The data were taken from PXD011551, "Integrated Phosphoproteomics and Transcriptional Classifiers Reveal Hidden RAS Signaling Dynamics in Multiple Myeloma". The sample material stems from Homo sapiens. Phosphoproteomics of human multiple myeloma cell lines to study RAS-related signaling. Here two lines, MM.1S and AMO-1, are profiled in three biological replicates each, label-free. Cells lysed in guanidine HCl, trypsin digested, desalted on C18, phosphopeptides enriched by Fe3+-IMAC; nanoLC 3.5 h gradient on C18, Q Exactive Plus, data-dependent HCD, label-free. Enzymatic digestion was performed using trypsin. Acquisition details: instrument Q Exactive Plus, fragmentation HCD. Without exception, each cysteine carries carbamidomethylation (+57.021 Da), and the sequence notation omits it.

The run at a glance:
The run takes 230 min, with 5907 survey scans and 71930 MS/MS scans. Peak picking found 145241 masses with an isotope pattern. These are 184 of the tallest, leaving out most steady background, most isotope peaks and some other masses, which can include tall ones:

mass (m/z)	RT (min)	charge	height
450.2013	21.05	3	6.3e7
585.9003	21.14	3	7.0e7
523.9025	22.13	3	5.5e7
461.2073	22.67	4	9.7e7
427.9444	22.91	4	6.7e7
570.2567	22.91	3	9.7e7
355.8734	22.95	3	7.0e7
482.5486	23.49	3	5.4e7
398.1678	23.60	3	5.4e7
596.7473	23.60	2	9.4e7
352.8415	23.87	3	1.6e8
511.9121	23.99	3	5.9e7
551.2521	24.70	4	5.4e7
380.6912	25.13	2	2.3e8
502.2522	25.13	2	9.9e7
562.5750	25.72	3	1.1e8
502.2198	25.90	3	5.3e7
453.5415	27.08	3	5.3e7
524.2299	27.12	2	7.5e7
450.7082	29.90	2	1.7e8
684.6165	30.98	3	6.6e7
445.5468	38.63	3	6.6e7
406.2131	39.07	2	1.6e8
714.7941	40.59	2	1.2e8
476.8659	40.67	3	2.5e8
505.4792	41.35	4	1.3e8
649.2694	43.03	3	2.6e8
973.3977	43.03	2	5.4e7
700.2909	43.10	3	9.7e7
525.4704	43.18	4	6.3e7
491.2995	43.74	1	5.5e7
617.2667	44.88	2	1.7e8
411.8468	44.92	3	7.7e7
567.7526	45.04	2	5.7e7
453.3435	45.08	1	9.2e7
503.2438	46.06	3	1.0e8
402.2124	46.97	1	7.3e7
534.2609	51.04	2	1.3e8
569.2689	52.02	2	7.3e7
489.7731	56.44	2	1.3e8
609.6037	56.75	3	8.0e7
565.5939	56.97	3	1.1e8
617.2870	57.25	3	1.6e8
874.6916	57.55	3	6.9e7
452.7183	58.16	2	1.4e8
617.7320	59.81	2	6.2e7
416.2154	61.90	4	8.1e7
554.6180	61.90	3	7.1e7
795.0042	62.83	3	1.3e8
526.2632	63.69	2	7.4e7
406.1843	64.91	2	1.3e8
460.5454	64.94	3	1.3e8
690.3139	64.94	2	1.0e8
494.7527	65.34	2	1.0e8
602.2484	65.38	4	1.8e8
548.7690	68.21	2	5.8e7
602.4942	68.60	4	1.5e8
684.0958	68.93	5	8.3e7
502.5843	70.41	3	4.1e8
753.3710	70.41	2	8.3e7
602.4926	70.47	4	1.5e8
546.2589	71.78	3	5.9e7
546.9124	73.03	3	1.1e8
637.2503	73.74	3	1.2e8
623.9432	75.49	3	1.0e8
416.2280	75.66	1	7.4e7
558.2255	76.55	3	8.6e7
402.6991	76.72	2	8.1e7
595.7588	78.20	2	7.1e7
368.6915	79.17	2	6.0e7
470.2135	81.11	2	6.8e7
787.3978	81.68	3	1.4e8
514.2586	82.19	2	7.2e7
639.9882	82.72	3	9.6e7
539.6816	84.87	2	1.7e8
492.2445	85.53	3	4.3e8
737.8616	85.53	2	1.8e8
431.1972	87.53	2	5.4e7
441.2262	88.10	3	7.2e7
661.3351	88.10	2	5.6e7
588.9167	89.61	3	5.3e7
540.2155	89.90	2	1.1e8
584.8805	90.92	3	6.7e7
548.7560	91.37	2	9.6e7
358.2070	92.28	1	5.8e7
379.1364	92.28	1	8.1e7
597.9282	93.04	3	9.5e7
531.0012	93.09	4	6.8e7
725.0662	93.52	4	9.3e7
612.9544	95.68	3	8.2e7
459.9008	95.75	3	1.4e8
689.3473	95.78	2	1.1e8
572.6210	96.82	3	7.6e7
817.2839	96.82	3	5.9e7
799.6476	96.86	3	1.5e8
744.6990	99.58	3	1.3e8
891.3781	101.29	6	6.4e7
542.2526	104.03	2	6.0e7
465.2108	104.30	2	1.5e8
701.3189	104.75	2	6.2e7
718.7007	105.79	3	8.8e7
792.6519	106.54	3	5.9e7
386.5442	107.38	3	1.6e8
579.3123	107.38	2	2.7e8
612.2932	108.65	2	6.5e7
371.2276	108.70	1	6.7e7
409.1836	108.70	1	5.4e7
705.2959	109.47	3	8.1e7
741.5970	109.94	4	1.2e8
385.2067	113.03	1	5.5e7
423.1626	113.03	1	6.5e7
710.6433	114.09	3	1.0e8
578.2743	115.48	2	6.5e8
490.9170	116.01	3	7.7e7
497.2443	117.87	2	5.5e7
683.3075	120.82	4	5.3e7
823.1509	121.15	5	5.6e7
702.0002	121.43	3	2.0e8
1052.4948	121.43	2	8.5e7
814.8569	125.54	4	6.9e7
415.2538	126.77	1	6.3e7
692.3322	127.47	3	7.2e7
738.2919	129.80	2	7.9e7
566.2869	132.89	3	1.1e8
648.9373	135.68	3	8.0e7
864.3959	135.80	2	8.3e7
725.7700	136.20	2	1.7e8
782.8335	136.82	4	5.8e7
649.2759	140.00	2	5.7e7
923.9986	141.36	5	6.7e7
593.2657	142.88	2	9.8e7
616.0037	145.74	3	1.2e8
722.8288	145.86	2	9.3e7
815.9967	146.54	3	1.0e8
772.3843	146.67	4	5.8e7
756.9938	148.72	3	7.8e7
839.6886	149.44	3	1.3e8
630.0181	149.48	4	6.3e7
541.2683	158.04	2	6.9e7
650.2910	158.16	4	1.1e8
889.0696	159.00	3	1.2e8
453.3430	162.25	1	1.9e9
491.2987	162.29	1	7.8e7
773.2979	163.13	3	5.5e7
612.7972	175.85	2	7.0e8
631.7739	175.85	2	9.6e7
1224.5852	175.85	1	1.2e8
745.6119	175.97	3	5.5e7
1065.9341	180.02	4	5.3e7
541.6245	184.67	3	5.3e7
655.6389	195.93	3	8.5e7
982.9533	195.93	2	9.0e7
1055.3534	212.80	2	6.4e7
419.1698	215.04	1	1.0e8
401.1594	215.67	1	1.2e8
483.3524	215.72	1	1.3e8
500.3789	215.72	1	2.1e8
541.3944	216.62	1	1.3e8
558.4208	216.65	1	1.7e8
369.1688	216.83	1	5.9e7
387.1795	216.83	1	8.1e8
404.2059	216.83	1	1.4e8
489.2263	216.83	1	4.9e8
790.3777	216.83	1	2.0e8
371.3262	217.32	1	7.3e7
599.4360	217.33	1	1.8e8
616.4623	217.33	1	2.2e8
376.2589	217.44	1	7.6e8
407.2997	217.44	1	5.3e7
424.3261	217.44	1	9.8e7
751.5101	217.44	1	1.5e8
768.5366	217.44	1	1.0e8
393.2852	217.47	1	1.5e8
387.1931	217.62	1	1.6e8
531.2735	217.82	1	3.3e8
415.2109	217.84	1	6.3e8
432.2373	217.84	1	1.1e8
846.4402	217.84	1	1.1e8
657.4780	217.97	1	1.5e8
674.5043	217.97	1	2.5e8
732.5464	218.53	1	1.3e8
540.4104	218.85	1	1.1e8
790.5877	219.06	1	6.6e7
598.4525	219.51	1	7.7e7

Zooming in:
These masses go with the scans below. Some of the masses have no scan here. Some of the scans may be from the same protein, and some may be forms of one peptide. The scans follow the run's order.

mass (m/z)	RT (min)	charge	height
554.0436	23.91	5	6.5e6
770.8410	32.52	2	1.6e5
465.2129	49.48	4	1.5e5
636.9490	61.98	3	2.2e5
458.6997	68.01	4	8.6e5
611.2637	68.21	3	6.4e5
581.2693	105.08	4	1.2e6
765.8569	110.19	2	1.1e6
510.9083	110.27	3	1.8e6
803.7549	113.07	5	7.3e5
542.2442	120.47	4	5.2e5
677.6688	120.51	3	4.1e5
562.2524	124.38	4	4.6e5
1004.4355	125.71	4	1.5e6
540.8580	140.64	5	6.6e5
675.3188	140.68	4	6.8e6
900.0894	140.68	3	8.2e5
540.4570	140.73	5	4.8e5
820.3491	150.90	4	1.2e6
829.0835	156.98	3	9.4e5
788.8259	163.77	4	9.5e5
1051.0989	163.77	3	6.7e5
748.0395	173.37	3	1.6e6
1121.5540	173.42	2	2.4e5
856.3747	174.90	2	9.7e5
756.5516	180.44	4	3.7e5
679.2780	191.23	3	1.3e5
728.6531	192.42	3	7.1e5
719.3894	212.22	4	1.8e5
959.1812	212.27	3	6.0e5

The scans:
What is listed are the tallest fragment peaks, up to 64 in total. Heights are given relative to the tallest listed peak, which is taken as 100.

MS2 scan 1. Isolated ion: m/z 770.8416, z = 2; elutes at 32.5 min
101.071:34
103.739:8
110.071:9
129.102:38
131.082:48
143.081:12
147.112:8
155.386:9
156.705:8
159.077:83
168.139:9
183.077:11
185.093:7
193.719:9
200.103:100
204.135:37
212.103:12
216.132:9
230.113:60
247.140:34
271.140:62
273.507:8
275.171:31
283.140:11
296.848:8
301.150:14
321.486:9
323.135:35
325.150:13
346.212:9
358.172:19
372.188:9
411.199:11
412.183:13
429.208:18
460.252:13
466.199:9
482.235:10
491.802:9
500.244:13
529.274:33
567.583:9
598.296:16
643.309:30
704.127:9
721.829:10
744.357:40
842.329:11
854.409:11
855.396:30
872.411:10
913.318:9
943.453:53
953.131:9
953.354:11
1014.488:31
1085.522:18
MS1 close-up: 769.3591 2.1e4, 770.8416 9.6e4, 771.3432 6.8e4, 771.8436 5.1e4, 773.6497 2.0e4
Putative peptide: SAAQAAAQTNS[+79.9663]NAAGK
Chance of being right: 0.98
Protein: SERPINE1 mRNA-binding protein 1 (SERBP1, Q8NC51)
Ions assigned: imm(Q) = 101.071; y1-H2O = 129.102; a2 = 131.082; int(AA) = 143.081; y1 = 147.112; b2 = 159.077; int(AQ) = 200.103; y2 = 204.135; b3-H2O = 212.103; b3 = 230.113; int(AAQ) = 271.140; y3 = 275.171; int(AQT-H2O) = 283.140; int(AQT) = 301.150; y4 = 346.212; b4 = 358.172; int(AAQT) = 372.188; b5-H2O = 411.199; b5-NH3 = 412.183; b5 = 429.208; y5 = 460.252; b6-H2O = 482.235; b6 = 500.244; y6-H3PO4 = 529.274; y7-H3PO4 = 643.309; y8-H3PO4 = 744.357; y8 = 842.329; y9-H3PO4 = 872.411; y10-H3PO4 = 943.453; y9-NH3 = 953.354; y11-H3PO4 = 1014.488; y12-H3PO4 = 1085.522

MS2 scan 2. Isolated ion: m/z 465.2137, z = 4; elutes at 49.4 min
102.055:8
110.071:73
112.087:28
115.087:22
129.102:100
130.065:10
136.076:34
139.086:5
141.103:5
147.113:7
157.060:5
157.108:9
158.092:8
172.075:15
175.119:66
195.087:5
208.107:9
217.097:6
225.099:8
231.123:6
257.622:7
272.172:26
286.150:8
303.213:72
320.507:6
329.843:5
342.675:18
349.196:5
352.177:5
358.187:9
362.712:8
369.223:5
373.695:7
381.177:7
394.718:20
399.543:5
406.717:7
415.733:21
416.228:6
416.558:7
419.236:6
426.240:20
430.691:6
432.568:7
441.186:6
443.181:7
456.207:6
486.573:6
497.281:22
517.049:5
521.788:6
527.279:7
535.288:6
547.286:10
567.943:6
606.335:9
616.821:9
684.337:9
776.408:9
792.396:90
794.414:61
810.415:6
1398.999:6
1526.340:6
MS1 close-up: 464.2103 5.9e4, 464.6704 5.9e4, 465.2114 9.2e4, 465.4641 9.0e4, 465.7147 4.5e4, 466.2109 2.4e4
Putative peptide: SS[+79.9663]FSHYSGLKHEDKR
Chance of being right: 0.50
Close rivals: S[+79.9663]SFSHYSGLKHEDKR 0.35; SSFS[+79.9663]HYSGLKHEDKR 0.15
Protein: SERPINE1 mRNA-binding protein 1 (SERBP1, Q8NC51)
Ions assigned (top candidate): imm(E) = 102.055; imm(H) = 110.071; imm(R-NH3) = 112.087; imm(Y) = 136.076; b2-H3PO4 = 157.060; y1-H2O = 157.108; y1-NH3 = 158.092; y1 = 175.119; y2 = 303.213; y5++ = 342.675; y6++ = 406.717; y9++ = 535.288; y4 = 547.286; y10++ = 616.821; y5 = 684.337; y6-H2O = 794.414

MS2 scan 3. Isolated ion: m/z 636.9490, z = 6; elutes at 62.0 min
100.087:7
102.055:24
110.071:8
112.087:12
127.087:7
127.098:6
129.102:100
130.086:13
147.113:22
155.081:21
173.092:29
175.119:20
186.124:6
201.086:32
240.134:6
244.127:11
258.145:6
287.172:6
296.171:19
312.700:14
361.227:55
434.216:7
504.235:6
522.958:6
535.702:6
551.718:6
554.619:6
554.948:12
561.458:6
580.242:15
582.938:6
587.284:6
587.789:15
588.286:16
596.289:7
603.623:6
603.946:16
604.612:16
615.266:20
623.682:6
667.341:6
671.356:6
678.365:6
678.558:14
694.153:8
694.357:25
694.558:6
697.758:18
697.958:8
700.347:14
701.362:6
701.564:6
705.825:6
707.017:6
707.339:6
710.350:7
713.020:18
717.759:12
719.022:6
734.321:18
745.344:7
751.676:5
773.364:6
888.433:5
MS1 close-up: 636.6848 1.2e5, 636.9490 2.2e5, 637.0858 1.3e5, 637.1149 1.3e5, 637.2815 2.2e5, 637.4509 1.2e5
Putative peptide: no confident match

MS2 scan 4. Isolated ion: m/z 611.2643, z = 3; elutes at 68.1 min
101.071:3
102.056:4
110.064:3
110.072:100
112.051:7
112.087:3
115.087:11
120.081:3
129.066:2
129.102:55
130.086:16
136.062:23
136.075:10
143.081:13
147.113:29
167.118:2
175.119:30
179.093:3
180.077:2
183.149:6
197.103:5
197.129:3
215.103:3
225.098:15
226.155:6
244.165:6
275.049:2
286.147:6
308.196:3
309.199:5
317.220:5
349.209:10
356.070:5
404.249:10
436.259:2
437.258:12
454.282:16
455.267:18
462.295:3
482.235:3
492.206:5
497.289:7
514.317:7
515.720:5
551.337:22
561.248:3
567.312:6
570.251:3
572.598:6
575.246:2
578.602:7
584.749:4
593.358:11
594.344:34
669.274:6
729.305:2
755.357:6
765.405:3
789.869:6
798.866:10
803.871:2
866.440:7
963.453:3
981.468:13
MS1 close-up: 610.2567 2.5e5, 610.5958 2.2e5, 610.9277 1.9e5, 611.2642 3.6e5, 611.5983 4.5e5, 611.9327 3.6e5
Putative peptide: HSGSDRSSFS[+79.9663]HYSGLK
Chance of being right: 0.30
Close rivals: HSGSDRSS[+79.9663]FSHYSGLK 0.25; HSGSDRS[+79.9663]SFSHYSGLK 0.15; HSGS[+79.9663]DRSSFSHYSGLK 0.15
Protein: SERPINE1 mRNA-binding protein 1 (SERBP1, Q8NC51)
Ions assigned (top candidate): imm(H) = 110.072; imm(R-NH3) = 112.087; imm(F) = 120.081; y1-H2O = 129.102; y1-NH3 = 130.086; imm(Y) = 136.075; y1 = 147.113; a2 = 197.103; b2 = 225.098; y3 = 317.220; y4 = 404.249; b10-H3PO4++ = 515.720; y5 = 567.312; prec-H3PO4+++ = 578.602; y14-H3PO4++ = 755.357; y15-H3PO4++ = 798.866

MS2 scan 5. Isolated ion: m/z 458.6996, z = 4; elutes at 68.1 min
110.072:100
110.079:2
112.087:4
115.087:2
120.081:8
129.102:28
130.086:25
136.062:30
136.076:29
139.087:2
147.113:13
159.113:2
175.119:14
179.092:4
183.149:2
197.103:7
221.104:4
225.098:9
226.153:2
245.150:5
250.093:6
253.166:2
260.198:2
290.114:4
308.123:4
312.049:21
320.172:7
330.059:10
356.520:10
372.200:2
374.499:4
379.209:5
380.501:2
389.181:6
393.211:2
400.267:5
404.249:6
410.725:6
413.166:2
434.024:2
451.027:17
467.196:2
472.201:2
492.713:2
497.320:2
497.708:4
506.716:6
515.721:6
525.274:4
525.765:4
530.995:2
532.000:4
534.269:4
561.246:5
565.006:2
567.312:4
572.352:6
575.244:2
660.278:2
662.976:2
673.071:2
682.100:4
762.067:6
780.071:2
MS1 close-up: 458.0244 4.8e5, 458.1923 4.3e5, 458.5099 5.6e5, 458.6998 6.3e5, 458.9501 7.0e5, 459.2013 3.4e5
Putative peptide: HSGSDRSS[+79.9663]FSHYSGLK
Chance of being right: 0.35
Close rivals: HSGSDRS[+79.9663]SFSHYSGLK 0.30; HSGS[+79.9663]DRSSFSHYSGLK 0.20; HSGSDRSSFS[+79.9663]HYSGLK 0.10
Protein: SERPINE1 mRNA-binding protein 1 (SERBP1, Q8NC51)
Ions assigned (top candidate): imm(H) = 110.072; imm(R-NH3) = 112.087; imm(F) = 120.081; y1-H2O = 129.102; y1-NH3 = 130.086; imm(Y) = 136.076; y1 = 147.113; y3++ = 159.113; a2 = 197.103; b2 = 225.098; y2 = 260.198; int(YSG-H2O) = 290.114; int(YSG) = 308.123; y4 = 404.249; b9-H3PO4++ = 472.201; b10-H3PO4++ = 515.721; y5 = 567.312

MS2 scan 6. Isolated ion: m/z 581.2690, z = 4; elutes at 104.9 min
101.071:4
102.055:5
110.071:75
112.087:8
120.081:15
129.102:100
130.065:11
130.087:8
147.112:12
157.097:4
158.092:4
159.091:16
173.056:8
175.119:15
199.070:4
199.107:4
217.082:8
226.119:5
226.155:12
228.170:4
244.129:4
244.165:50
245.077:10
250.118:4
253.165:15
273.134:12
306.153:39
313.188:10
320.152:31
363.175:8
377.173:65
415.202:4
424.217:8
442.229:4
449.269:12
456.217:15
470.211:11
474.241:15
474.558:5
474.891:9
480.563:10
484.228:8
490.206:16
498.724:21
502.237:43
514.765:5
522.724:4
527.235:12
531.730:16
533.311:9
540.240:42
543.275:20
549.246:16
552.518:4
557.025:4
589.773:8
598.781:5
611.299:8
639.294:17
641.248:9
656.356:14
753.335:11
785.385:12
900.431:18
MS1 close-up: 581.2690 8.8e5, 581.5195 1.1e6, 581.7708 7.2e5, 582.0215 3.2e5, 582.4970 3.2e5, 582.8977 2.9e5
Putative peptide: RGGSGSHNWGTVKDELTES[+79.9663]PK
Chance of being right: 0.98
Protein: SERPINE1 mRNA-binding protein 1 (SERBP1, Q8NC51)
Ions assigned: imm(E) = 102.055; imm(H) = 110.071; imm(R-NH3) = 112.087; y1-H2O = 129.102; y1-NH3 = 130.087; y1 = 147.112; y3-H3PO4++ = 157.097; imm(W) = 159.091; int(DE-CO) = 217.082; y2-H2O = 226.155; int(VK) = 228.170; int(KD) = 244.129; y2 = 244.165; int(DE) = 245.077; y3-H3PO4 = 313.188; b7++ = 320.152; b8++ = 377.173; b5 = 415.202; b9++ = 470.211; a6 = 474.241; b14+++ = 480.563; b6-H2O = 484.228; b10-NH3++ = 490.206; b10++ = 498.724; b6 = 502.237; y9-H3PO4++ = 514.765; b11-H2O++ = 540.240; y5-H3PO4 = 543.275; b11++ = 549.246; b12-H2O++ = 589.773; b12++ = 598.781; a7 = 611.299; b7 = 639.294; y5 = 641.248; y6-H3PO4 = 656.356; b8 = 753.335; y8-H3PO4 = 900.431

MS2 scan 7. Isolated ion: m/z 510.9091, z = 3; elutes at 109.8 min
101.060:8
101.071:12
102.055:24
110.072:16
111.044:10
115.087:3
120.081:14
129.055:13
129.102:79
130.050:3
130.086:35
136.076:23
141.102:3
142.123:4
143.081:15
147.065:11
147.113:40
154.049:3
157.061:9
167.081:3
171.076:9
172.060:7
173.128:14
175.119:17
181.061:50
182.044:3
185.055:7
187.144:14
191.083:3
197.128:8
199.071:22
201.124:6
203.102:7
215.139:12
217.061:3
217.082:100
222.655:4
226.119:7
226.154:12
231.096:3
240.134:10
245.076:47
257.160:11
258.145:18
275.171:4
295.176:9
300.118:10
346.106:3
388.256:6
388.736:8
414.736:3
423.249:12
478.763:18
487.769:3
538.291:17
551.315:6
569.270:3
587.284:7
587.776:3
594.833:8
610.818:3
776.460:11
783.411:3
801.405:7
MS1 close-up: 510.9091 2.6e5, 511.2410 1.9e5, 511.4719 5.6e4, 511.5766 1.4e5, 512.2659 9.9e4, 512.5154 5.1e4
Putative peptide: DELTES[+79.9663]PKYIQK
Chance of being right: 0.98
Protein: SERPINE1 mRNA-binding protein 1 (SERBP1, Q8NC51)
Ions assigned: imm(Q) = 101.071; imm(E) = 102.055; y1-H2O = 129.102; y1-NH3 = 130.086; imm(Y) = 136.076; y1 = 147.113; a2 = 217.082; b2 = 245.076; y2-H2O = 257.160; y2-NH3 = 258.145; y2 = 275.171; y3 = 388.256; y6++ = 388.736; y7-H3PO4++ = 423.249; y8-H3PO4++ = 487.769; y9-H3PO4++ = 538.291; y4 = 551.315; y9++ = 587.284; y10-H3PO4++ = 594.833; y6 = 776.460

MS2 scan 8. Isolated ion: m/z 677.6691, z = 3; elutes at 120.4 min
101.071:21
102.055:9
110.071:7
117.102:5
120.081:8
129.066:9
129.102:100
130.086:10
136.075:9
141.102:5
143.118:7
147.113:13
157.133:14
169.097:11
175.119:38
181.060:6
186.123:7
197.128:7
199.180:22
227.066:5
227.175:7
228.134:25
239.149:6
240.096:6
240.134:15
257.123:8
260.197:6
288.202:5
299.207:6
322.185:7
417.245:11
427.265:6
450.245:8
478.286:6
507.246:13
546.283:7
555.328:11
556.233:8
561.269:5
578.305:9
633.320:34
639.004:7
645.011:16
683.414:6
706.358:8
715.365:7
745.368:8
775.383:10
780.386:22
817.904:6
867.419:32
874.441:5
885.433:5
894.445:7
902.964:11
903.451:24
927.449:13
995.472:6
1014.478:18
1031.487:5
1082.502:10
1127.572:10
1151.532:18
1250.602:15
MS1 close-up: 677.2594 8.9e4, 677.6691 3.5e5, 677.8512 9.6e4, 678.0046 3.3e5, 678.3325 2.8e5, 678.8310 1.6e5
Putative peptide: KGLGAQKVS[+79.9663]SQSFSEIER
Chance of being right: 0.70
Close rivals: KGLGAQKVSS[+79.9663]QSFSEIER 0.25
Protein: ADP-ribosylation factor GTPase-activating protein 2 (ARFGAP2, Q8N6H7)
Ions assigned (top candidate): imm(Q) = 101.071; imm(E) = 102.055; imm(F) = 120.081; b3-H2O++ = 141.102; b2-NH3 = 169.097; y1 = 175.119; b2 = 186.123; int(GLG) = 228.134; int(GAQ) = 257.123; b3 = 299.207; y3 = 417.245; b5 = 427.265; y4 = 546.283; b6 = 555.328; y5 = 633.320; prec-H3PO4+++ = 645.011; b7 = 683.414; y6 = 780.386; y15-H3PO4++ = 817.904; y7 = 867.419; y16-H3PO4++ = 874.441; y17-H3PO4++ = 902.964; y8 = 995.472; y9 = 1082.502; y10-H3PO4 = 1151.532; y11-H3PO4 = 1250.602

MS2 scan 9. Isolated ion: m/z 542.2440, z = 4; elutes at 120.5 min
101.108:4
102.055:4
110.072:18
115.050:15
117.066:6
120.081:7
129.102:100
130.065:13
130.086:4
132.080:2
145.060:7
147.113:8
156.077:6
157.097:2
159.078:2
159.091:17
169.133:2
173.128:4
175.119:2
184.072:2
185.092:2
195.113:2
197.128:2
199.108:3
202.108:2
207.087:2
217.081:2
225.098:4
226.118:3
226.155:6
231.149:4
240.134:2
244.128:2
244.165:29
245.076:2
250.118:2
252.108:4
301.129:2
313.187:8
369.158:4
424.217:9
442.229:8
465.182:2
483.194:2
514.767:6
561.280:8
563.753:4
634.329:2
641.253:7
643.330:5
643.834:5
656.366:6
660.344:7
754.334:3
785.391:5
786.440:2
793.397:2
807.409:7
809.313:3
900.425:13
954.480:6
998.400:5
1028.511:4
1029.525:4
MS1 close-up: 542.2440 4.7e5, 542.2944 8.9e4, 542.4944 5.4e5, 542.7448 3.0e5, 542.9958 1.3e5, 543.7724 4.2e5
Compared with scan 6, the neutral mass is about 156.10 Da lighter. The peaks in common include that scan's y1, y2 and y5. Moved by the same mass: scan 6's b7 to 483.194 (b6 here).
Putative peptide: GGSGSHNWGTVKDELTES[+79.9663]PK
Chance of being right: 0.98
Protein: SERPINE1 mRNA-binding protein 1 (SERBP1, Q8NC51)
Ions assigned: imm(K) = 101.108; imm(E) = 102.055; imm(H) = 110.072; b2 = 115.050; int(GS-CO) = 117.066; y1-H2O = 129.102; y1-NH3 = 130.086; int(GS) = 145.060; y1 = 147.113; y3-H3PO4++ = 157.097; imm(W) = 159.091; b3-H2O = 184.072; int(SH-H2O) = 207.087; int(DE-CO) = 217.081; int(SH) = 225.098; y2-H2O = 226.155; int(KD) = 244.128; y2 = 244.165; int(DE) = 245.076; int(HN) = 252.108; int(NW) = 301.129; y3-H3PO4 = 313.187; y6-NH3++ = 369.158; y4-H3PO4 = 442.229; b6-H2O = 465.182; b6 = 483.194; y9-H3PO4++ = 514.767; y9++ = 563.753; y5 = 641.253; y12-H3PO4++ = 643.330; y12-H3PO4++ 13C = 643.834; y6-H3PO4 = 656.366; y6 = 754.334; y14-H3PO4++ = 793.397; y8-H3PO4 = 900.425; y8 = 998.400

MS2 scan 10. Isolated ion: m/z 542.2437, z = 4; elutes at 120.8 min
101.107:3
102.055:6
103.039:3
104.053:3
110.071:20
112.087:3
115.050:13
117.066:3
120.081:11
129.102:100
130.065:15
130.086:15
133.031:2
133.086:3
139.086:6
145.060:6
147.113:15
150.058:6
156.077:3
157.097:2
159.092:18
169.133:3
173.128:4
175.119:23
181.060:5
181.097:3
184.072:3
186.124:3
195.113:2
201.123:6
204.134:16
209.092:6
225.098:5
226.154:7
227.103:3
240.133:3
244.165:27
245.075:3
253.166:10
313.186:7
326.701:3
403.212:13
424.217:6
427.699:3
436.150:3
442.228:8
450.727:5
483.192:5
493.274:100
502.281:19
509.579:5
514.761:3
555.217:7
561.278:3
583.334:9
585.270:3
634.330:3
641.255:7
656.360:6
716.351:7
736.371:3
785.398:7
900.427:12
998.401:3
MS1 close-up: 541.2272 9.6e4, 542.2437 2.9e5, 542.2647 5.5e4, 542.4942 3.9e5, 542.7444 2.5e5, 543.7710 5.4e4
Same precursor as scan 9 and at about the same time. The peaks in common include scan 9's b2, b6, y1, y2, y5 and y8.
Putative peptide: GGSGSHNWGTVKDELTES[+79.9663]PK
Chance of being right: 0.98
Protein: SERPINE1 mRNA-binding protein 1 (SERBP1, Q8NC51)
Ions assigned: imm(K) = 101.107; imm(E) = 102.055; imm(H) = 110.071; b2 = 115.050; y1-H2O = 129.102; y1-NH3 = 130.086; y1 = 147.113; y3-H3PO4++ = 157.097; imm(W) = 159.092; b3-H2O = 184.072; y2-H2O = 226.154; y2 = 244.165; y3-H3PO4 = 313.186; y4-H3PO4 = 442.228; y8-H3PO4++ = 450.727; b6 = 483.192; y9-H3PO4++ = 514.761; y5 = 641.255; y6-H3PO4 = 656.360; y13-H3PO4++ = 736.371; y7-H3PO4 = 785.398; y8-H3PO4 = 900.427; y8 = 998.401

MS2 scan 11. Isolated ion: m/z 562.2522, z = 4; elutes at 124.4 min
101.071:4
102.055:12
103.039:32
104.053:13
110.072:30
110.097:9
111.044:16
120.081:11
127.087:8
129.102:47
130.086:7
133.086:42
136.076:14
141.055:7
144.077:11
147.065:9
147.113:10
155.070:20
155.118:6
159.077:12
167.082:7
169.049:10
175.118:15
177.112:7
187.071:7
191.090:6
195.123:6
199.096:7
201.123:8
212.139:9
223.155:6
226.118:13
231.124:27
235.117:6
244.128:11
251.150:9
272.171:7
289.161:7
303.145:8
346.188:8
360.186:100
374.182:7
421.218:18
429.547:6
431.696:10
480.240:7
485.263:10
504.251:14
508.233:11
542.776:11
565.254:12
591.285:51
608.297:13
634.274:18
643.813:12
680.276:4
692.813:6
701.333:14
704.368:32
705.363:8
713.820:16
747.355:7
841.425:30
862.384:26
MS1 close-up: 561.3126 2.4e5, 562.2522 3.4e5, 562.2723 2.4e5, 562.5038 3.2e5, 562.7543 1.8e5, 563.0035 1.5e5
Putative peptide: YRGMGS[+79.9663]LDAMDKHLSSQNR
Chance of being right: 0.99
Protein: Inosine-5'-monophosphate dehydrogenase 2 (IMPDH2, P12268)
Ions assigned: imm(Q) = 101.071; imm(M) = 104.053; imm(H) = 110.072; imm(Y) = 136.076; int(DA-CO) = 159.077; y1 = 175.118; int(DA) = 187.071; int(LS) = 201.123; int(HL-CO) = 223.155; int(DK) = 244.128; int(HL) = 251.150; y2 = 289.161; b2-NH3 = 303.145; b7-H3PO4++ = 374.182; y7++ = 421.218; y11+++ = 429.547; b8-H3PO4++ = 431.696; a4 = 480.240; y8++ = 485.263; y4 = 504.251; b4 = 508.233; y9++ = 542.776; b5 = 565.254; y5 = 591.285; y10++ = 608.297; b6-H3PO4 = 634.274; y11++ = 643.813; y12-NH3++ = 692.813; y12++ = 701.333; y6 = 704.368; b7-H3PO4 = 747.355; y7 = 841.425; b8-H3PO4 = 862.384

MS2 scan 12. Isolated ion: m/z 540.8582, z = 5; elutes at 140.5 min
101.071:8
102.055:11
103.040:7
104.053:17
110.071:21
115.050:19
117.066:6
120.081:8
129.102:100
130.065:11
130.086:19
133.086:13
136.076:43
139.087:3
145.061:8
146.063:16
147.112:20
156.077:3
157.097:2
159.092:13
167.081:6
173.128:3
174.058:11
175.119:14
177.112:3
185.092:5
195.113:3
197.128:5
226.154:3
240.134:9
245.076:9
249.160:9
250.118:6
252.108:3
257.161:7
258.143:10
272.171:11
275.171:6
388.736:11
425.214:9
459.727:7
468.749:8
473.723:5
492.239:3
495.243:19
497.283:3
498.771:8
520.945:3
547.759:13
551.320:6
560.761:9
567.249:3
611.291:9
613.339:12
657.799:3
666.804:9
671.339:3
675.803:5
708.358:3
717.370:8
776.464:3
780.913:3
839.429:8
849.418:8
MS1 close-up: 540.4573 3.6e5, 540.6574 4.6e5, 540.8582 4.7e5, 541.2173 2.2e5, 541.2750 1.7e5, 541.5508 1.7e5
Putative peptide: GGSGSHNWGTVKDELTES[+79.9663]PKYIQK with an M+2 precursor
Chance of being right: 0.70
Close rivals: GGSGSHNWGTVKDELT[+79.9663]ESPKYIQK with an M+2 precursor 0.10
Protein: SERPINE1 mRNA-binding protein 1 (SERBP1, Q8NC51)
Ions assigned (top candidate): imm(Q) = 101.071; imm(E) = 102.055; imm(H) = 110.071; b2 = 115.050; y1-H2O = 129.102; y1-NH3 = 130.086; imm(Y) = 136.076; y1 = 147.112; imm(W) = 159.092; y2-H2O = 257.161; y2-NH3 = 258.143; y2 = 275.171; y6++ = 388.736; y4 = 551.320; y6 = 776.464; y13-H3PO4++ = 780.913

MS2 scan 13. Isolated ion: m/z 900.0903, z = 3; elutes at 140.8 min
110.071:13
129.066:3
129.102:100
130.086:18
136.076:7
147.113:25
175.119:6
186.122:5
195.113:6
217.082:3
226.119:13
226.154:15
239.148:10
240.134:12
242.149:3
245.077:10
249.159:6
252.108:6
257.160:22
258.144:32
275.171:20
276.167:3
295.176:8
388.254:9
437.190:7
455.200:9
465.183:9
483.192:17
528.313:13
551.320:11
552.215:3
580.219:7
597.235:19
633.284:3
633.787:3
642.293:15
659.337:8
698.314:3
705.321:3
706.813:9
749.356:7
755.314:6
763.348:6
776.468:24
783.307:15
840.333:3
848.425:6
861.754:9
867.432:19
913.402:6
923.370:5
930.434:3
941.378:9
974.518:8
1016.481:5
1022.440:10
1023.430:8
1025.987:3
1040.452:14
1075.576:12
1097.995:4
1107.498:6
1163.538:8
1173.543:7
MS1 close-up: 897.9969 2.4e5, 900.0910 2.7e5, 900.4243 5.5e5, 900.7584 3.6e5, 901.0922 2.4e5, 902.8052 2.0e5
Compared with scan 9, the neutral mass is about 532.30 Da heavier. The peaks in common include scan 9's b6 and y1. Shifted by that mass: that scan's y2 to 776.468 (y6 here), y5 to 1173.543 (y9 here).
Putative peptide: GGSGSHNWGTVKDELTES[+79.9663]PKYIQK
Chance of being right: 0.95
Protein: SERPINE1 mRNA-binding protein 1 (SERBP1, Q8NC51)
Ions assigned: imm(H) = 110.071; y1-H2O = 129.102; y1-NH3 = 130.086; imm(Y) = 136.076; y1 = 147.113; int(DE-CO) = 217.082; int(PK) = 226.154; int(IQ) = 242.149; int(DE) = 245.077; int(HN) = 252.108; y2-H2O = 257.160; y2-NH3 = 258.144; y2 = 275.171; y4++ = 276.167; y3 = 388.254; a6 = 455.200; b6-H2O = 465.183; b6 = 483.192; y4 = 551.320; b7-NH3 = 580.219; b7 = 597.235; b13-H2O++ = 633.284; b13-NH3++ = 633.787; b13++ = 642.293; b14++ = 706.813; a8 = 755.314; b15++ = 763.348; y6 = 776.468; b8 = 783.307; b9 = 840.333; prec-H3PO4+++ = 867.432; b10-H2O = 923.370; b10 = 941.378; y8-H3PO4 = 974.518; b11-H2O = 1022.440; b11-NH3 = 1023.430; b11 = 1040.452; y9-H3PO4 = 1075.576; b22-H3PO4++ = 1163.538; y9 = 1173.543

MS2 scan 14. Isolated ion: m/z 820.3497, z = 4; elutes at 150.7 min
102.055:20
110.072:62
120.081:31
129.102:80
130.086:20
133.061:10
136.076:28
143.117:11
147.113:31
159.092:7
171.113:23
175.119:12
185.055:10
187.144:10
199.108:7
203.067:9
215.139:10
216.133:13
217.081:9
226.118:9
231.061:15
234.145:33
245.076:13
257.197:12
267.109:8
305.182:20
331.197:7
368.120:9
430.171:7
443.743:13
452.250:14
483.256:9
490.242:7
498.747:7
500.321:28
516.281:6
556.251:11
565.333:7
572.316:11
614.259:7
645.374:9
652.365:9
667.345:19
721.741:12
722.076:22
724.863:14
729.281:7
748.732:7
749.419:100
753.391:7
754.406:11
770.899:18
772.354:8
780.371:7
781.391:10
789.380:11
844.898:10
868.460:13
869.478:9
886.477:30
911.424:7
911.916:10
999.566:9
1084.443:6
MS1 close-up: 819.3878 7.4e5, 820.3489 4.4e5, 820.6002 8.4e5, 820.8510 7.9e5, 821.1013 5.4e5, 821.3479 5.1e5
Putative peptide: KKSGVS[+79.9663]SDNEDDDDEEDGNYLHPSLFASK
Chance of being right: 0.50
Close rivals: KKSGVSS[+79.9663]DNEDDDDEEDGNYLHPSLFASK 0.40; KKS[+79.9663]GVSSDNEDDDDEEDGNYLHPSLFASK 0.10
Protein: Splicing factor, suppressor of white-apricot homolog (SFSWAP, Q12872)
Ions assigned (top candidate): imm(E) = 102.055; imm(H) = 110.072; imm(F) = 120.081; b2++ = 129.102; y1-NH3 = 130.086; imm(Y) = 136.076; y1 = 147.113; int(SD-H2O) = 185.055; int(SD) = 203.067; y2-H2O = 216.133; int(ED-CO) = 217.081; int(DD) = 231.061; y2 = 234.145; int(ED) = 245.076; b2 = 257.197; y3 = 305.182; y8++ = 443.743; y4 = 452.250; b5 = 500.321; int(PSLFA) = 516.281; y5 = 565.333; y6 = 652.365; y12++ = 667.345; y13++ = 724.863; b13++ = 729.281; y7 = 749.419; y14-H2O++ = 780.371; y14++ = 789.380; y15-H2O++ = 844.898; y8-H2O = 868.460; y8 = 886.477; y16++ = 911.424; y9 = 999.566

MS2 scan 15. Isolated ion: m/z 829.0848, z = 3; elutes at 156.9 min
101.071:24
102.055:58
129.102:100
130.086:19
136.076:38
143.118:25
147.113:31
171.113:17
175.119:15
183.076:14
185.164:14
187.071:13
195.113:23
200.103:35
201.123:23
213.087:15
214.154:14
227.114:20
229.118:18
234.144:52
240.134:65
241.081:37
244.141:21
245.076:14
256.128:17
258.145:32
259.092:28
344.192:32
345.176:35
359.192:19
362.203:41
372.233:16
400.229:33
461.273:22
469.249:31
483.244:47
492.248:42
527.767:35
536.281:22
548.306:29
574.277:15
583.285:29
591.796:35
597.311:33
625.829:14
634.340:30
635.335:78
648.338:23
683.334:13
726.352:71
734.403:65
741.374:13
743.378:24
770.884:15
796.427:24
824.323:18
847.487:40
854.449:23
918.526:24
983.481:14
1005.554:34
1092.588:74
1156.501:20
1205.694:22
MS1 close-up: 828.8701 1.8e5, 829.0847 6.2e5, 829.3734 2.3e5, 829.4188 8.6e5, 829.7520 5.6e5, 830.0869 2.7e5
Putative peptide: SRGVS[+79.9663]QEKEAQISSAIVSSVQSK
Chance of being right: 0.99
Protein: Splicing factor, suppressor of white-apricot homolog (SFSWAP, Q12872)
Ions assigned: imm(Q) = 101.071; imm(E) = 102.055; y1-H2O = 129.102; y1-NH3 = 130.086; y1 = 147.113; int(AQ) = 200.103; int(IS) = 201.123; b2-NH3 = 227.114; y2 = 234.144; int(EK-H2O) = 240.134; b2 = 244.141; int(EK) = 258.145; y3-H2O = 344.192; y3-NH3 = 345.176; y7-NH3++ = 359.192; y3 = 362.203; a4 = 372.233; b4 = 400.229; y4 = 461.273; b5-H3PO4 = 469.249; b9-H3PO4++ = 492.248; b10-H3PO4++ = 527.767; y5 = 548.306; b11-H3PO4++ = 591.796; b6-H3PO4 = 597.311; y6 = 635.335; b12-H3PO4++ = 648.338; b7-H3PO4 = 726.352; y7 = 734.403; b15-H3PO4++ = 770.884; prec-H3PO4+++ = 796.427; b7 = 824.323; y8 = 847.487; b8-H3PO4 = 854.449; y9 = 918.526; b9-H3PO4 = 983.481; y10 = 1005.554; y11 = 1092.588

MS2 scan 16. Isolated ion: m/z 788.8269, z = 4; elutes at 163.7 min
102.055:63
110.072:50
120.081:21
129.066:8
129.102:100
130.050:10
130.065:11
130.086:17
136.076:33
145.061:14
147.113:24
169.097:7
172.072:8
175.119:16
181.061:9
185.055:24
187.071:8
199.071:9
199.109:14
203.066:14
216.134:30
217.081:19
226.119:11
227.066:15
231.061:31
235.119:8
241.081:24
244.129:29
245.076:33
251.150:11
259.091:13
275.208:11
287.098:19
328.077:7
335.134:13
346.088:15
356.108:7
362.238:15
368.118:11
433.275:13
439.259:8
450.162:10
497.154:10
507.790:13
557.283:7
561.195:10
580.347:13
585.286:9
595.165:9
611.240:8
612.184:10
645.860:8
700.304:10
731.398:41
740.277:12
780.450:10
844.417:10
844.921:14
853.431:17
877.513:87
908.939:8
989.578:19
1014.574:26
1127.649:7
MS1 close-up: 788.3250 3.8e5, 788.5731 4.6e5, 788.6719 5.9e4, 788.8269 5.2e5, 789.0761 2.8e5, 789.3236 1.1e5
Putative peptide: SGVSS[+79.9663]DNEDDDDEEDGNYLHPSLFASKK with an M+2 precursor
Chance of being right: 0.50
Close rivals: SGVS[+79.9663]SDNEDDDDEEDGNYLHPSLFASKK with an M+2 precursor 0.45
Protein: Splicing factor, suppressor of white-apricot homolog (SFSWAP, Q12872)
Ions assigned (top candidate): imm(E) = 102.055; imm(H) = 110.072; imm(F) = 120.081; y1-H2O = 129.102; y1-NH3 = 130.086; imm(Y) = 136.076; b2 = 145.061; y1 = 147.113; int(GN) = 172.072; int(DD-CO) = 203.066; a3 = 216.134; int(ED-CO) = 217.081; b3-H2O = 226.119; int(ED-H2O) = 227.066; int(DD) = 231.061; int(HP) = 235.119; int(EE-H2O) = 241.081; b3 = 244.129; int(ED) = 245.076; int(LH) = 251.150; int(EE) = 259.091; y2 = 275.208; int(DGN) = 287.098; int(GNY) = 335.134; int(DDD) = 346.088; y3 = 362.238; y4 = 433.275; y8++ = 439.259; int(DGNY) = 450.162; y9++ = 507.790; y5 = 580.347; b6-H2O = 595.165; y11++ = 645.860; y13++ = 731.398; y7 = 780.450; y15-H2O++ = 844.417; y15-NH3++ = 844.921; y15++ = 853.431; y8 = 877.513; y16-H2O++ = 908.939; y9 = 1014.574; y10 = 1127.649

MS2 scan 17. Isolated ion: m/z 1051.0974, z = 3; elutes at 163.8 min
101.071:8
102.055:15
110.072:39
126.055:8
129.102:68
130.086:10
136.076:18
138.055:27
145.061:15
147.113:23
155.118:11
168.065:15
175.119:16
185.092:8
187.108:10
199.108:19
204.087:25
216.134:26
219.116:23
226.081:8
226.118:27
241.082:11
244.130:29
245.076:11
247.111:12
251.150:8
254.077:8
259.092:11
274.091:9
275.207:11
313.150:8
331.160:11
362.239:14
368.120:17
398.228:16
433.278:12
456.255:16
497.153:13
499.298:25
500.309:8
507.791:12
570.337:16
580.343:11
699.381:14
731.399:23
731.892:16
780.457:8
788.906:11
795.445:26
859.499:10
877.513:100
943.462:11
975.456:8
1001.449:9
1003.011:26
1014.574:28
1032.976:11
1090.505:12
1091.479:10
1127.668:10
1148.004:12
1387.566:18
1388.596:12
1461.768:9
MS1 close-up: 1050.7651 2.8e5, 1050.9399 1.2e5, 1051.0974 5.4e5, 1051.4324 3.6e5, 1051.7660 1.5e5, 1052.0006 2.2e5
Putative peptide: SGVSS[+79.9663]DNEDDDDEEDGNYLHPSLFASKK with an M+1 precursor
Chance of being right: 0.75
Close rivals: SGVS[+79.9663]SDNEDDDDEEDGNYLHPSLFASKK with an M+1 precursor 0.20
Protein: Splicing factor, suppressor of white-apricot homolog (SFSWAP, Q12872)
Ions assigned (top candidate): imm(E) = 102.055; imm(H) = 110.072; y1-H2O = 129.102; y1-NH3 = 130.086; imm(Y) = 136.076; b2 = 145.061; y1 = 147.113; int(PS) = 185.092; int(VS) = 187.108; a3 = 216.134; b3-H2O = 226.118; int(EE-H2O) = 241.082; b3 = 244.130; int(ED) = 245.076; int(LH) = 251.150; int(EE) = 259.092; y2 = 275.207; b4-H2O = 313.150; b4 = 331.160; y3 = 362.239; y4 = 433.278; y9++ = 507.791; y5 = 580.343; y13++ = 731.399; y7 = 780.457; y14++ = 788.906; y8-H2O = 859.499; y8 = 877.513; y17++ = 975.456; y9 = 1014.574; y18++ = 1032.976; y19++ = 1090.505; y10 = 1127.668; y20++ = 1148.004; y13 = 1461.768

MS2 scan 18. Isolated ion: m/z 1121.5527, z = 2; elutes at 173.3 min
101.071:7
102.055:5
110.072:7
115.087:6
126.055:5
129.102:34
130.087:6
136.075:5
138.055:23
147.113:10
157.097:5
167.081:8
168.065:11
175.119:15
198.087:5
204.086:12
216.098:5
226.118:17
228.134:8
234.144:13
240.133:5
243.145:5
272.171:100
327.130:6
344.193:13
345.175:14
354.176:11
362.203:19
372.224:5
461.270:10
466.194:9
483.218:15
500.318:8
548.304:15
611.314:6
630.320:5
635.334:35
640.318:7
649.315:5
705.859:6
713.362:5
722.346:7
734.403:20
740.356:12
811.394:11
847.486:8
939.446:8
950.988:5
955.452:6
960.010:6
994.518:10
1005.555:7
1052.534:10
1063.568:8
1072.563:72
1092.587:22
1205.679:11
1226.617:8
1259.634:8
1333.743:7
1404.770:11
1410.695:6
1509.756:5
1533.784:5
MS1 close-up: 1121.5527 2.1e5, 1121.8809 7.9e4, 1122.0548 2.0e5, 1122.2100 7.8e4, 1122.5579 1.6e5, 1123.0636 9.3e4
Against scan 15, this peptide measures about 243.14 Da lighter. Shared peaks include scan 15's y3, y4, y5, y6, y7, y8, y10 and y11.
Putative peptide: GVS[+79.9663]QEKEAQISSAIVSSVQSK
Chance of being right: 0.99
Protein: Splicing factor, suppressor of white-apricot homolog (SFSWAP, Q12872)
Ions assigned: imm(Q) = 101.071; imm(E) = 102.055; a2 = 129.102; y1-NH3 = 130.087; y1 = 147.113; b2 = 157.097; int(QS-H2O) = 198.087; int(QS) = 216.098; b3-H3PO4 = 226.118; int(VQ) = 228.134; y2 = 234.144; y3-H2O = 344.193; y3-NH3 = 345.175; b4-H3PO4 = 354.176; y3 = 362.203; y4 = 461.270; b5-H3PO4 = 483.218; y5 = 548.304; b6-H3PO4 = 611.314; y6 = 635.334; b13-H3PO4++ = 649.315; b14-H3PO4++ = 705.859; y7 = 734.403; b7-H3PO4 = 740.356; b8-H3PO4 = 811.394; y8 = 847.486; b9-H3PO4 = 939.446; y18++ = 960.010; y19-H3PO4++ = 994.518; y10 = 1005.555; b10-H3PO4 = 1052.534; prec-H3PO4++ = 1072.563; y11 = 1092.587; y12 = 1205.679; y14 = 1404.770

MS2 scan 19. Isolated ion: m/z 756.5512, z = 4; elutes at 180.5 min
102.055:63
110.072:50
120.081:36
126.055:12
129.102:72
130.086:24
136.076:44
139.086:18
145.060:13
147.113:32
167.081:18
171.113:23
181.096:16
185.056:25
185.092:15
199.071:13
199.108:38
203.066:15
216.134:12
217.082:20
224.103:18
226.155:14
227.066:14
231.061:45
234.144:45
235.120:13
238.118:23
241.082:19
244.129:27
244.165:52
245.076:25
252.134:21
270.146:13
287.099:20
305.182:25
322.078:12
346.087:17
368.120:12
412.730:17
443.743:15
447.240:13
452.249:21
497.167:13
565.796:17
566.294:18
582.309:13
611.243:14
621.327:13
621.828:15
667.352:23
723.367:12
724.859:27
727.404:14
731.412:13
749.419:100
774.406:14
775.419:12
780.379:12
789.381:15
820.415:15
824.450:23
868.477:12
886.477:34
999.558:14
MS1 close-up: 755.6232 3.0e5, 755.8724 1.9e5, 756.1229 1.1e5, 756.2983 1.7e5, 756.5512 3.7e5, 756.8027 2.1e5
Putative peptide: SGVSS[+79.9663]DNEDDDDEEDGNYLHPSLFASK with an M+1 precursor
Chance of being right: 0.50
Close rivals: SGVS[+79.9663]SDNEDDDDEEDGNYLHPSLFASK with an M+1 precursor 0.40
Protein: Splicing factor, suppressor of white-apricot homolog (SFSWAP, Q12872)
Ions assigned (top candidate): imm(E) = 102.055; imm(H) = 110.072; imm(F) = 120.081; y1-H2O = 129.102; y1-NH3 = 130.086; imm(Y) = 136.076; b2 = 145.060; y1 = 147.113; a3 = 216.134; y2 = 234.144; b3 = 244.129; int(DGN) = 287.099; y3 = 305.182; int(DDD) = 346.087; y8++ = 443.743; y4 = 452.249; y12++ = 667.352; y13++ = 724.859; y7-H2O = 731.412; y7 = 749.419; y14-H2O++ = 780.379; y14++ = 789.381; y8 = 886.477; y9 = 999.558

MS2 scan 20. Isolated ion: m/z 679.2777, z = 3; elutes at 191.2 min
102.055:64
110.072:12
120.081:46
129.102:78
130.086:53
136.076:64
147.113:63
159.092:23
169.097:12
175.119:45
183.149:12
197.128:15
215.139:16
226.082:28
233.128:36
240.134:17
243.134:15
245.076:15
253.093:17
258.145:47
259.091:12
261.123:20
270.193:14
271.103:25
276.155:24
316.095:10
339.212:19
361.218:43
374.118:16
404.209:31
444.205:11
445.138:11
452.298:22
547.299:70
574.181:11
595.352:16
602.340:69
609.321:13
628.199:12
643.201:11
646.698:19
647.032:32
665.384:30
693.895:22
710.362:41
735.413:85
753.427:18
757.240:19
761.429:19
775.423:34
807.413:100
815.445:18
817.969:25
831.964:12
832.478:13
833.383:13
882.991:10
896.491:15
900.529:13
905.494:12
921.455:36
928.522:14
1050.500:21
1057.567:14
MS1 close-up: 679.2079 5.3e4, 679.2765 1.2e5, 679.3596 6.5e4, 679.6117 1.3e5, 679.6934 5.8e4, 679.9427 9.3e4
Putative peptide: NS[+79.9663]SMDEEIENPYWSVR
Chance of being right: 0.65
Close rivals: NSS[+79.9663]MDEEIENPYWSVR 0.30
Protein: Dixin (DIXDC1, Q155Q3)
Ions assigned (top candidate): imm(E) = 102.055; imm(Y) = 136.076; imm(W) = 159.092; y1 = 175.119; b3-H3PO4 = 271.103; y3 = 361.218; int(DEE) = 374.118; y6++ = 404.209; y4 = 547.299; y5 = 710.362; y6 = 807.413; y7 = 921.455; y8 = 1050.500

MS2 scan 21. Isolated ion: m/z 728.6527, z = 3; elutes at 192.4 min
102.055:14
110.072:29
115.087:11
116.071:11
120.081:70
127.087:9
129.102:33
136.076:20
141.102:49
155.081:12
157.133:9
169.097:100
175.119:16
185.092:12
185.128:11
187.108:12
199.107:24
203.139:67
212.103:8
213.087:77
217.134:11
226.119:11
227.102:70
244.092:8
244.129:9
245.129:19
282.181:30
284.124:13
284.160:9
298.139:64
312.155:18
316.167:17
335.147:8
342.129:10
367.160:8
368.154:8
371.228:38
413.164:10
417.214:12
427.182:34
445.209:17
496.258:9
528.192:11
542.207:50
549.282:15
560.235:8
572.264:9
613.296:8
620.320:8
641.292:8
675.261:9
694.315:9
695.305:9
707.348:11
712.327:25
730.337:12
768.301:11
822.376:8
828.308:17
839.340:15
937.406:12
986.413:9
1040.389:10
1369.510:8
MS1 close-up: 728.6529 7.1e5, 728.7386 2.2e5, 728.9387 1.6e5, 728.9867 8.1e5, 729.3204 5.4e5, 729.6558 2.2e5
Putative peptide: TDKSSAS[+79.9663]APDVDDPEAFPALA
Chance of being right: 0.35
Close rivals: TDKSS[+79.9663]ASAPDVDDPEAFPALA 0.25; TDKS[+79.9663]SASAPDVDDPEAFPALA 0.25; T[+79.9663]DKSSASAPDVDDPEAFPALA 0.05
Protein: SERPINE1 mRNA-binding protein 1 (SERBP1, Q8NC51)
Ions assigned (top candidate): imm(E) = 102.055; imm(F) = 120.081; y2-H2O = 185.128; y2 = 203.139; y4 = 371.228; b6-H2O = 572.264; b8-H3PO4 = 730.337; b8 = 828.308; b10 = 1040.389; b13 = 1369.510

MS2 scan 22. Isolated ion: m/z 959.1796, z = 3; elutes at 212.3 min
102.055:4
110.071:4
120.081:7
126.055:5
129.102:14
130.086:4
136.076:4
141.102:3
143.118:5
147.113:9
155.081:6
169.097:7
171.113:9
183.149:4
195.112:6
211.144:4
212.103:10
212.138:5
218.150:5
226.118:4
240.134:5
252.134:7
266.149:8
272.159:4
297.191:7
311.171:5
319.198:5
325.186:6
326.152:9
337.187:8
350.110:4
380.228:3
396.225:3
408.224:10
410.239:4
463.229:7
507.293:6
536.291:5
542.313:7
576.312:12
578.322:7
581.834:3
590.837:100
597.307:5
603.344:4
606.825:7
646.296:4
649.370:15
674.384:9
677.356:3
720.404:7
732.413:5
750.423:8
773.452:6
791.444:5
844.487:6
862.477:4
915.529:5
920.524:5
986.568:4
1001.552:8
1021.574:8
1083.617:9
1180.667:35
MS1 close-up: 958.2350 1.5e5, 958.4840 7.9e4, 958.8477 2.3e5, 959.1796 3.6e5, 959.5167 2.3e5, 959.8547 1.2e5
Putative peptide: AVTPPMPLLTPAT[+79.9663]PGGLPPAAAVAAAAATAK with an M+1 precursor
Chance of being right: 0.95
Protein: Poly(U)-binding-splicing factor PUF60 (PUF60, Q9UHX1)
Ions assigned: y1-H2O = 129.102; y1-NH3 = 130.086; int(PA-CO) = 141.102; a2 = 143.118; y1 = 147.113; int(PG) = 155.081; int(PA) = 169.097; b2 = 171.113; int(PL-CO) = 183.149; int(PP) = 195.112; int(PL) = 211.144; int(PGG) = 212.103; y2 = 218.150; int(PAA) = 240.134; int(PPA) = 266.149; b3 = 272.159; int(PAAA) = 311.171; y3 = 319.198; int(PGGL) = 325.186; int(PPM) = 326.152; int(PPAA) = 337.187; int(PAT[+79.9663]) = 350.110; int(PPAAA) = 408.224; int(PAAAV) = 410.239; int(PPAAAV) = 507.293; int(PPMPL) = 536.291; y13++ = 542.313; y14-H2O++ = 581.834; y14++ = 590.837; b6 = 597.307; y7 = 603.344; int(PPMPLL) = 649.370; y8 = 674.384; y9 = 773.452; y10 = 844.487; y11 = 915.529; b9 = 920.524; y12 = 986.568; b10 = 1021.574; y13 = 1083.617; y14 = 1180.667

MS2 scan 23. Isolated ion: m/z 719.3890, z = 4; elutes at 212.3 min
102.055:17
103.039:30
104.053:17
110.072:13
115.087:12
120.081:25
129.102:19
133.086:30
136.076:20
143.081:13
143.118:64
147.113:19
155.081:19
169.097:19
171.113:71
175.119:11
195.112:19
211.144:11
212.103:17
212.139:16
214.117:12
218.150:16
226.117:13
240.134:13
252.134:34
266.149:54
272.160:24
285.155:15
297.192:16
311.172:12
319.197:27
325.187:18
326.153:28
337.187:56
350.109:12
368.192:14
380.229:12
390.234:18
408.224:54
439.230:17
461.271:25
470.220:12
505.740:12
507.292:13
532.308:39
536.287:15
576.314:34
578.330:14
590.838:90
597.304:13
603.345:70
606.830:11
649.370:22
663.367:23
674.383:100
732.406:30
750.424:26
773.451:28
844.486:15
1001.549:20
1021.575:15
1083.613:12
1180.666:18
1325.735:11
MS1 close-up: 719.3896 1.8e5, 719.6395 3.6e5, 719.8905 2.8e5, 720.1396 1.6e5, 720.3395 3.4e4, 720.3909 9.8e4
Putative peptide: AVTPPMPLLTPAT[+79.9663]PGGLPPAAAVAAAAATAK
Chance of being right: 0.85
Close rivals: AVTPPMPLLT[+79.9663]PATPGGLPPAAAVAAAAATAK 0.15
Protein: Poly(U)-binding-splicing factor PUF60 (PUF60, Q9UHX1)
Ions assigned (top candidate): imm(M) = 104.053; int(AA-CO) = 115.087; y1-H2O = 129.102; int(AA) = 143.081; a2 = 143.118; y1 = 147.113; int(PG) = 155.081; int(PA) = 169.097; b2 = 171.113; int(PP) = 195.112; int(PL) = 211.144; int(PGG) = 212.103; int(AAA) = 214.117; y2 = 218.150; int(PAA) = 240.134; int(PPA) = 266.149; b3 = 272.160; int(AAAA) = 285.155; int(PAAA) = 311.172; y3 = 319.197; int(PGGL) = 325.187; int(PPM) = 326.153; int(PPAA) = 337.187; int(PAT[+79.9663]) = 350.109; y4 = 390.234; int(PPAAA) = 408.224; y5 = 461.271; int(PPAAAV) = 507.292; y6 = 532.308; int(PPMPL) = 536.287; y14++ = 590.838; b6 = 597.304; y7 = 603.345; int(PPMPLL) = 649.370; y8 = 674.383; y9 = 773.451; y10 = 844.486; b10 = 1021.575; y13 = 1083.613; y14 = 1180.666

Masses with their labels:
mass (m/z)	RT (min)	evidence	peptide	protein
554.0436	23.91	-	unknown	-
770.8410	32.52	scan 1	SAAQAAAQTNS[+79.9663]NAAGK	SERBP1
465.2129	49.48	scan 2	SS[+79.9663]FSHYSGLKHEDKR (site uncertain)	SERBP1
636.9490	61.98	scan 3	unknown	-
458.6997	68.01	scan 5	HSGSDRSS[+79.9663]FSHYSGLK (site uncertain)	SERBP1
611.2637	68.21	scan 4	HSGSDRSSFS[+79.9663]HYSGLK (site uncertain)	SERBP1
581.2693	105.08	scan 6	RGGSGSHNWGTVKDELTES[+79.9663]PK	SERBP1
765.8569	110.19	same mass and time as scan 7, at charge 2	DELTES[+79.9663]PKYIQK	SERBP1
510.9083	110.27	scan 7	DELTES[+79.9663]PKYIQK	SERBP1
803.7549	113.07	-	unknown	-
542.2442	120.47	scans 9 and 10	GGSGSHNWGTVKDELTES[+79.9663]PK	SERBP1
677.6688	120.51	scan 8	KGLGAQKVS[+79.9663]SQSFSEIER (site uncertain)	ARFGAP2
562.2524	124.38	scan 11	YRGMGS[+79.9663]LDAMDKHLSSQNR	IMPDH2
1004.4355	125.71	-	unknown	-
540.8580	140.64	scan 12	GGSGSHNWGTVKDELTES[+79.9663]PKYIQK with an M+2 precursor (site uncertain)	SERBP1
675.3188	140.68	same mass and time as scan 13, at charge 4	GGSGSHNWGTVKDELTES[+79.9663]PKYIQK	SERBP1
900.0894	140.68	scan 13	GGSGSHNWGTVKDELTES[+79.9663]PKYIQK	SERBP1
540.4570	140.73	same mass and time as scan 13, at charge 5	GGSGSHNWGTVKDELTES[+79.9663]PKYIQK	SERBP1
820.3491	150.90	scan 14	KKSGVS[+79.9663]SDNEDDDDEEDGNYLHPSLFASK (site uncertain)	SFSWAP
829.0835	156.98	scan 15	SRGVS[+79.9663]QEKEAQISSAIVSSVQSK	SFSWAP
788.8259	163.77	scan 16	SGVSS[+79.9663]DNEDDDDEEDGNYLHPSLFASKK with an M+2 precursor (site uncertain)	SFSWAP
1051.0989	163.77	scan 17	SGVSS[+79.9663]DNEDDDDEEDGNYLHPSLFASKK with an M+1 precursor (site uncertain)	SFSWAP
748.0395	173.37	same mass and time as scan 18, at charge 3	GVS[+79.9663]QEKEAQISSAIVSSVQSK	SFSWAP
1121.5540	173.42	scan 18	GVS[+79.9663]QEKEAQISSAIVSSVQSK	SFSWAP
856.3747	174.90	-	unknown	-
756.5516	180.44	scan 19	SGVSS[+79.9663]DNEDDDDEEDGNYLHPSLFASK with an M+1 precursor (site uncertain)	SFSWAP
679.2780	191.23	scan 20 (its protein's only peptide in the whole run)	NS[+79.9663]SMDEEIENPYWSVR (site uncertain)	DIXDC1 (rests on one peptide)
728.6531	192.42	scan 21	TDKSSAS[+79.9663]APDVDDPEAFPALA (site uncertain)	SERBP1
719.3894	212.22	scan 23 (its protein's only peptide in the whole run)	AVTPPMPLLTPAT[+79.9663]PGGLPPAAAVAAAAATAK (site uncertain)	PUF60 (rests on one peptide)
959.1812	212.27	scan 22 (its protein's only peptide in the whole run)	AVTPPMPLLTPAT[+79.9663]PGGLPPAAAVAAAAATAK with an M+1 precursor	PUF60 (rests on one peptide)

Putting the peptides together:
- Scans 1, 2, 4, 5, 6, 7, 9, 10, 12, 13 and 21: 8 peptides of SERPINE1 mRNA-binding protein 1 (SERBP1, Q8NC51). These scans cover residues 53-68, 196-240 and 388-408 of its 408 residues.
- Scans 14, 15, 16, 17, 18 and 19: 5 peptides of Splicing factor, suppressor of white-apricot homolog (SFSWAP, Q12872). These scans cover residues 277-306 and 905-927 of its 951 residues.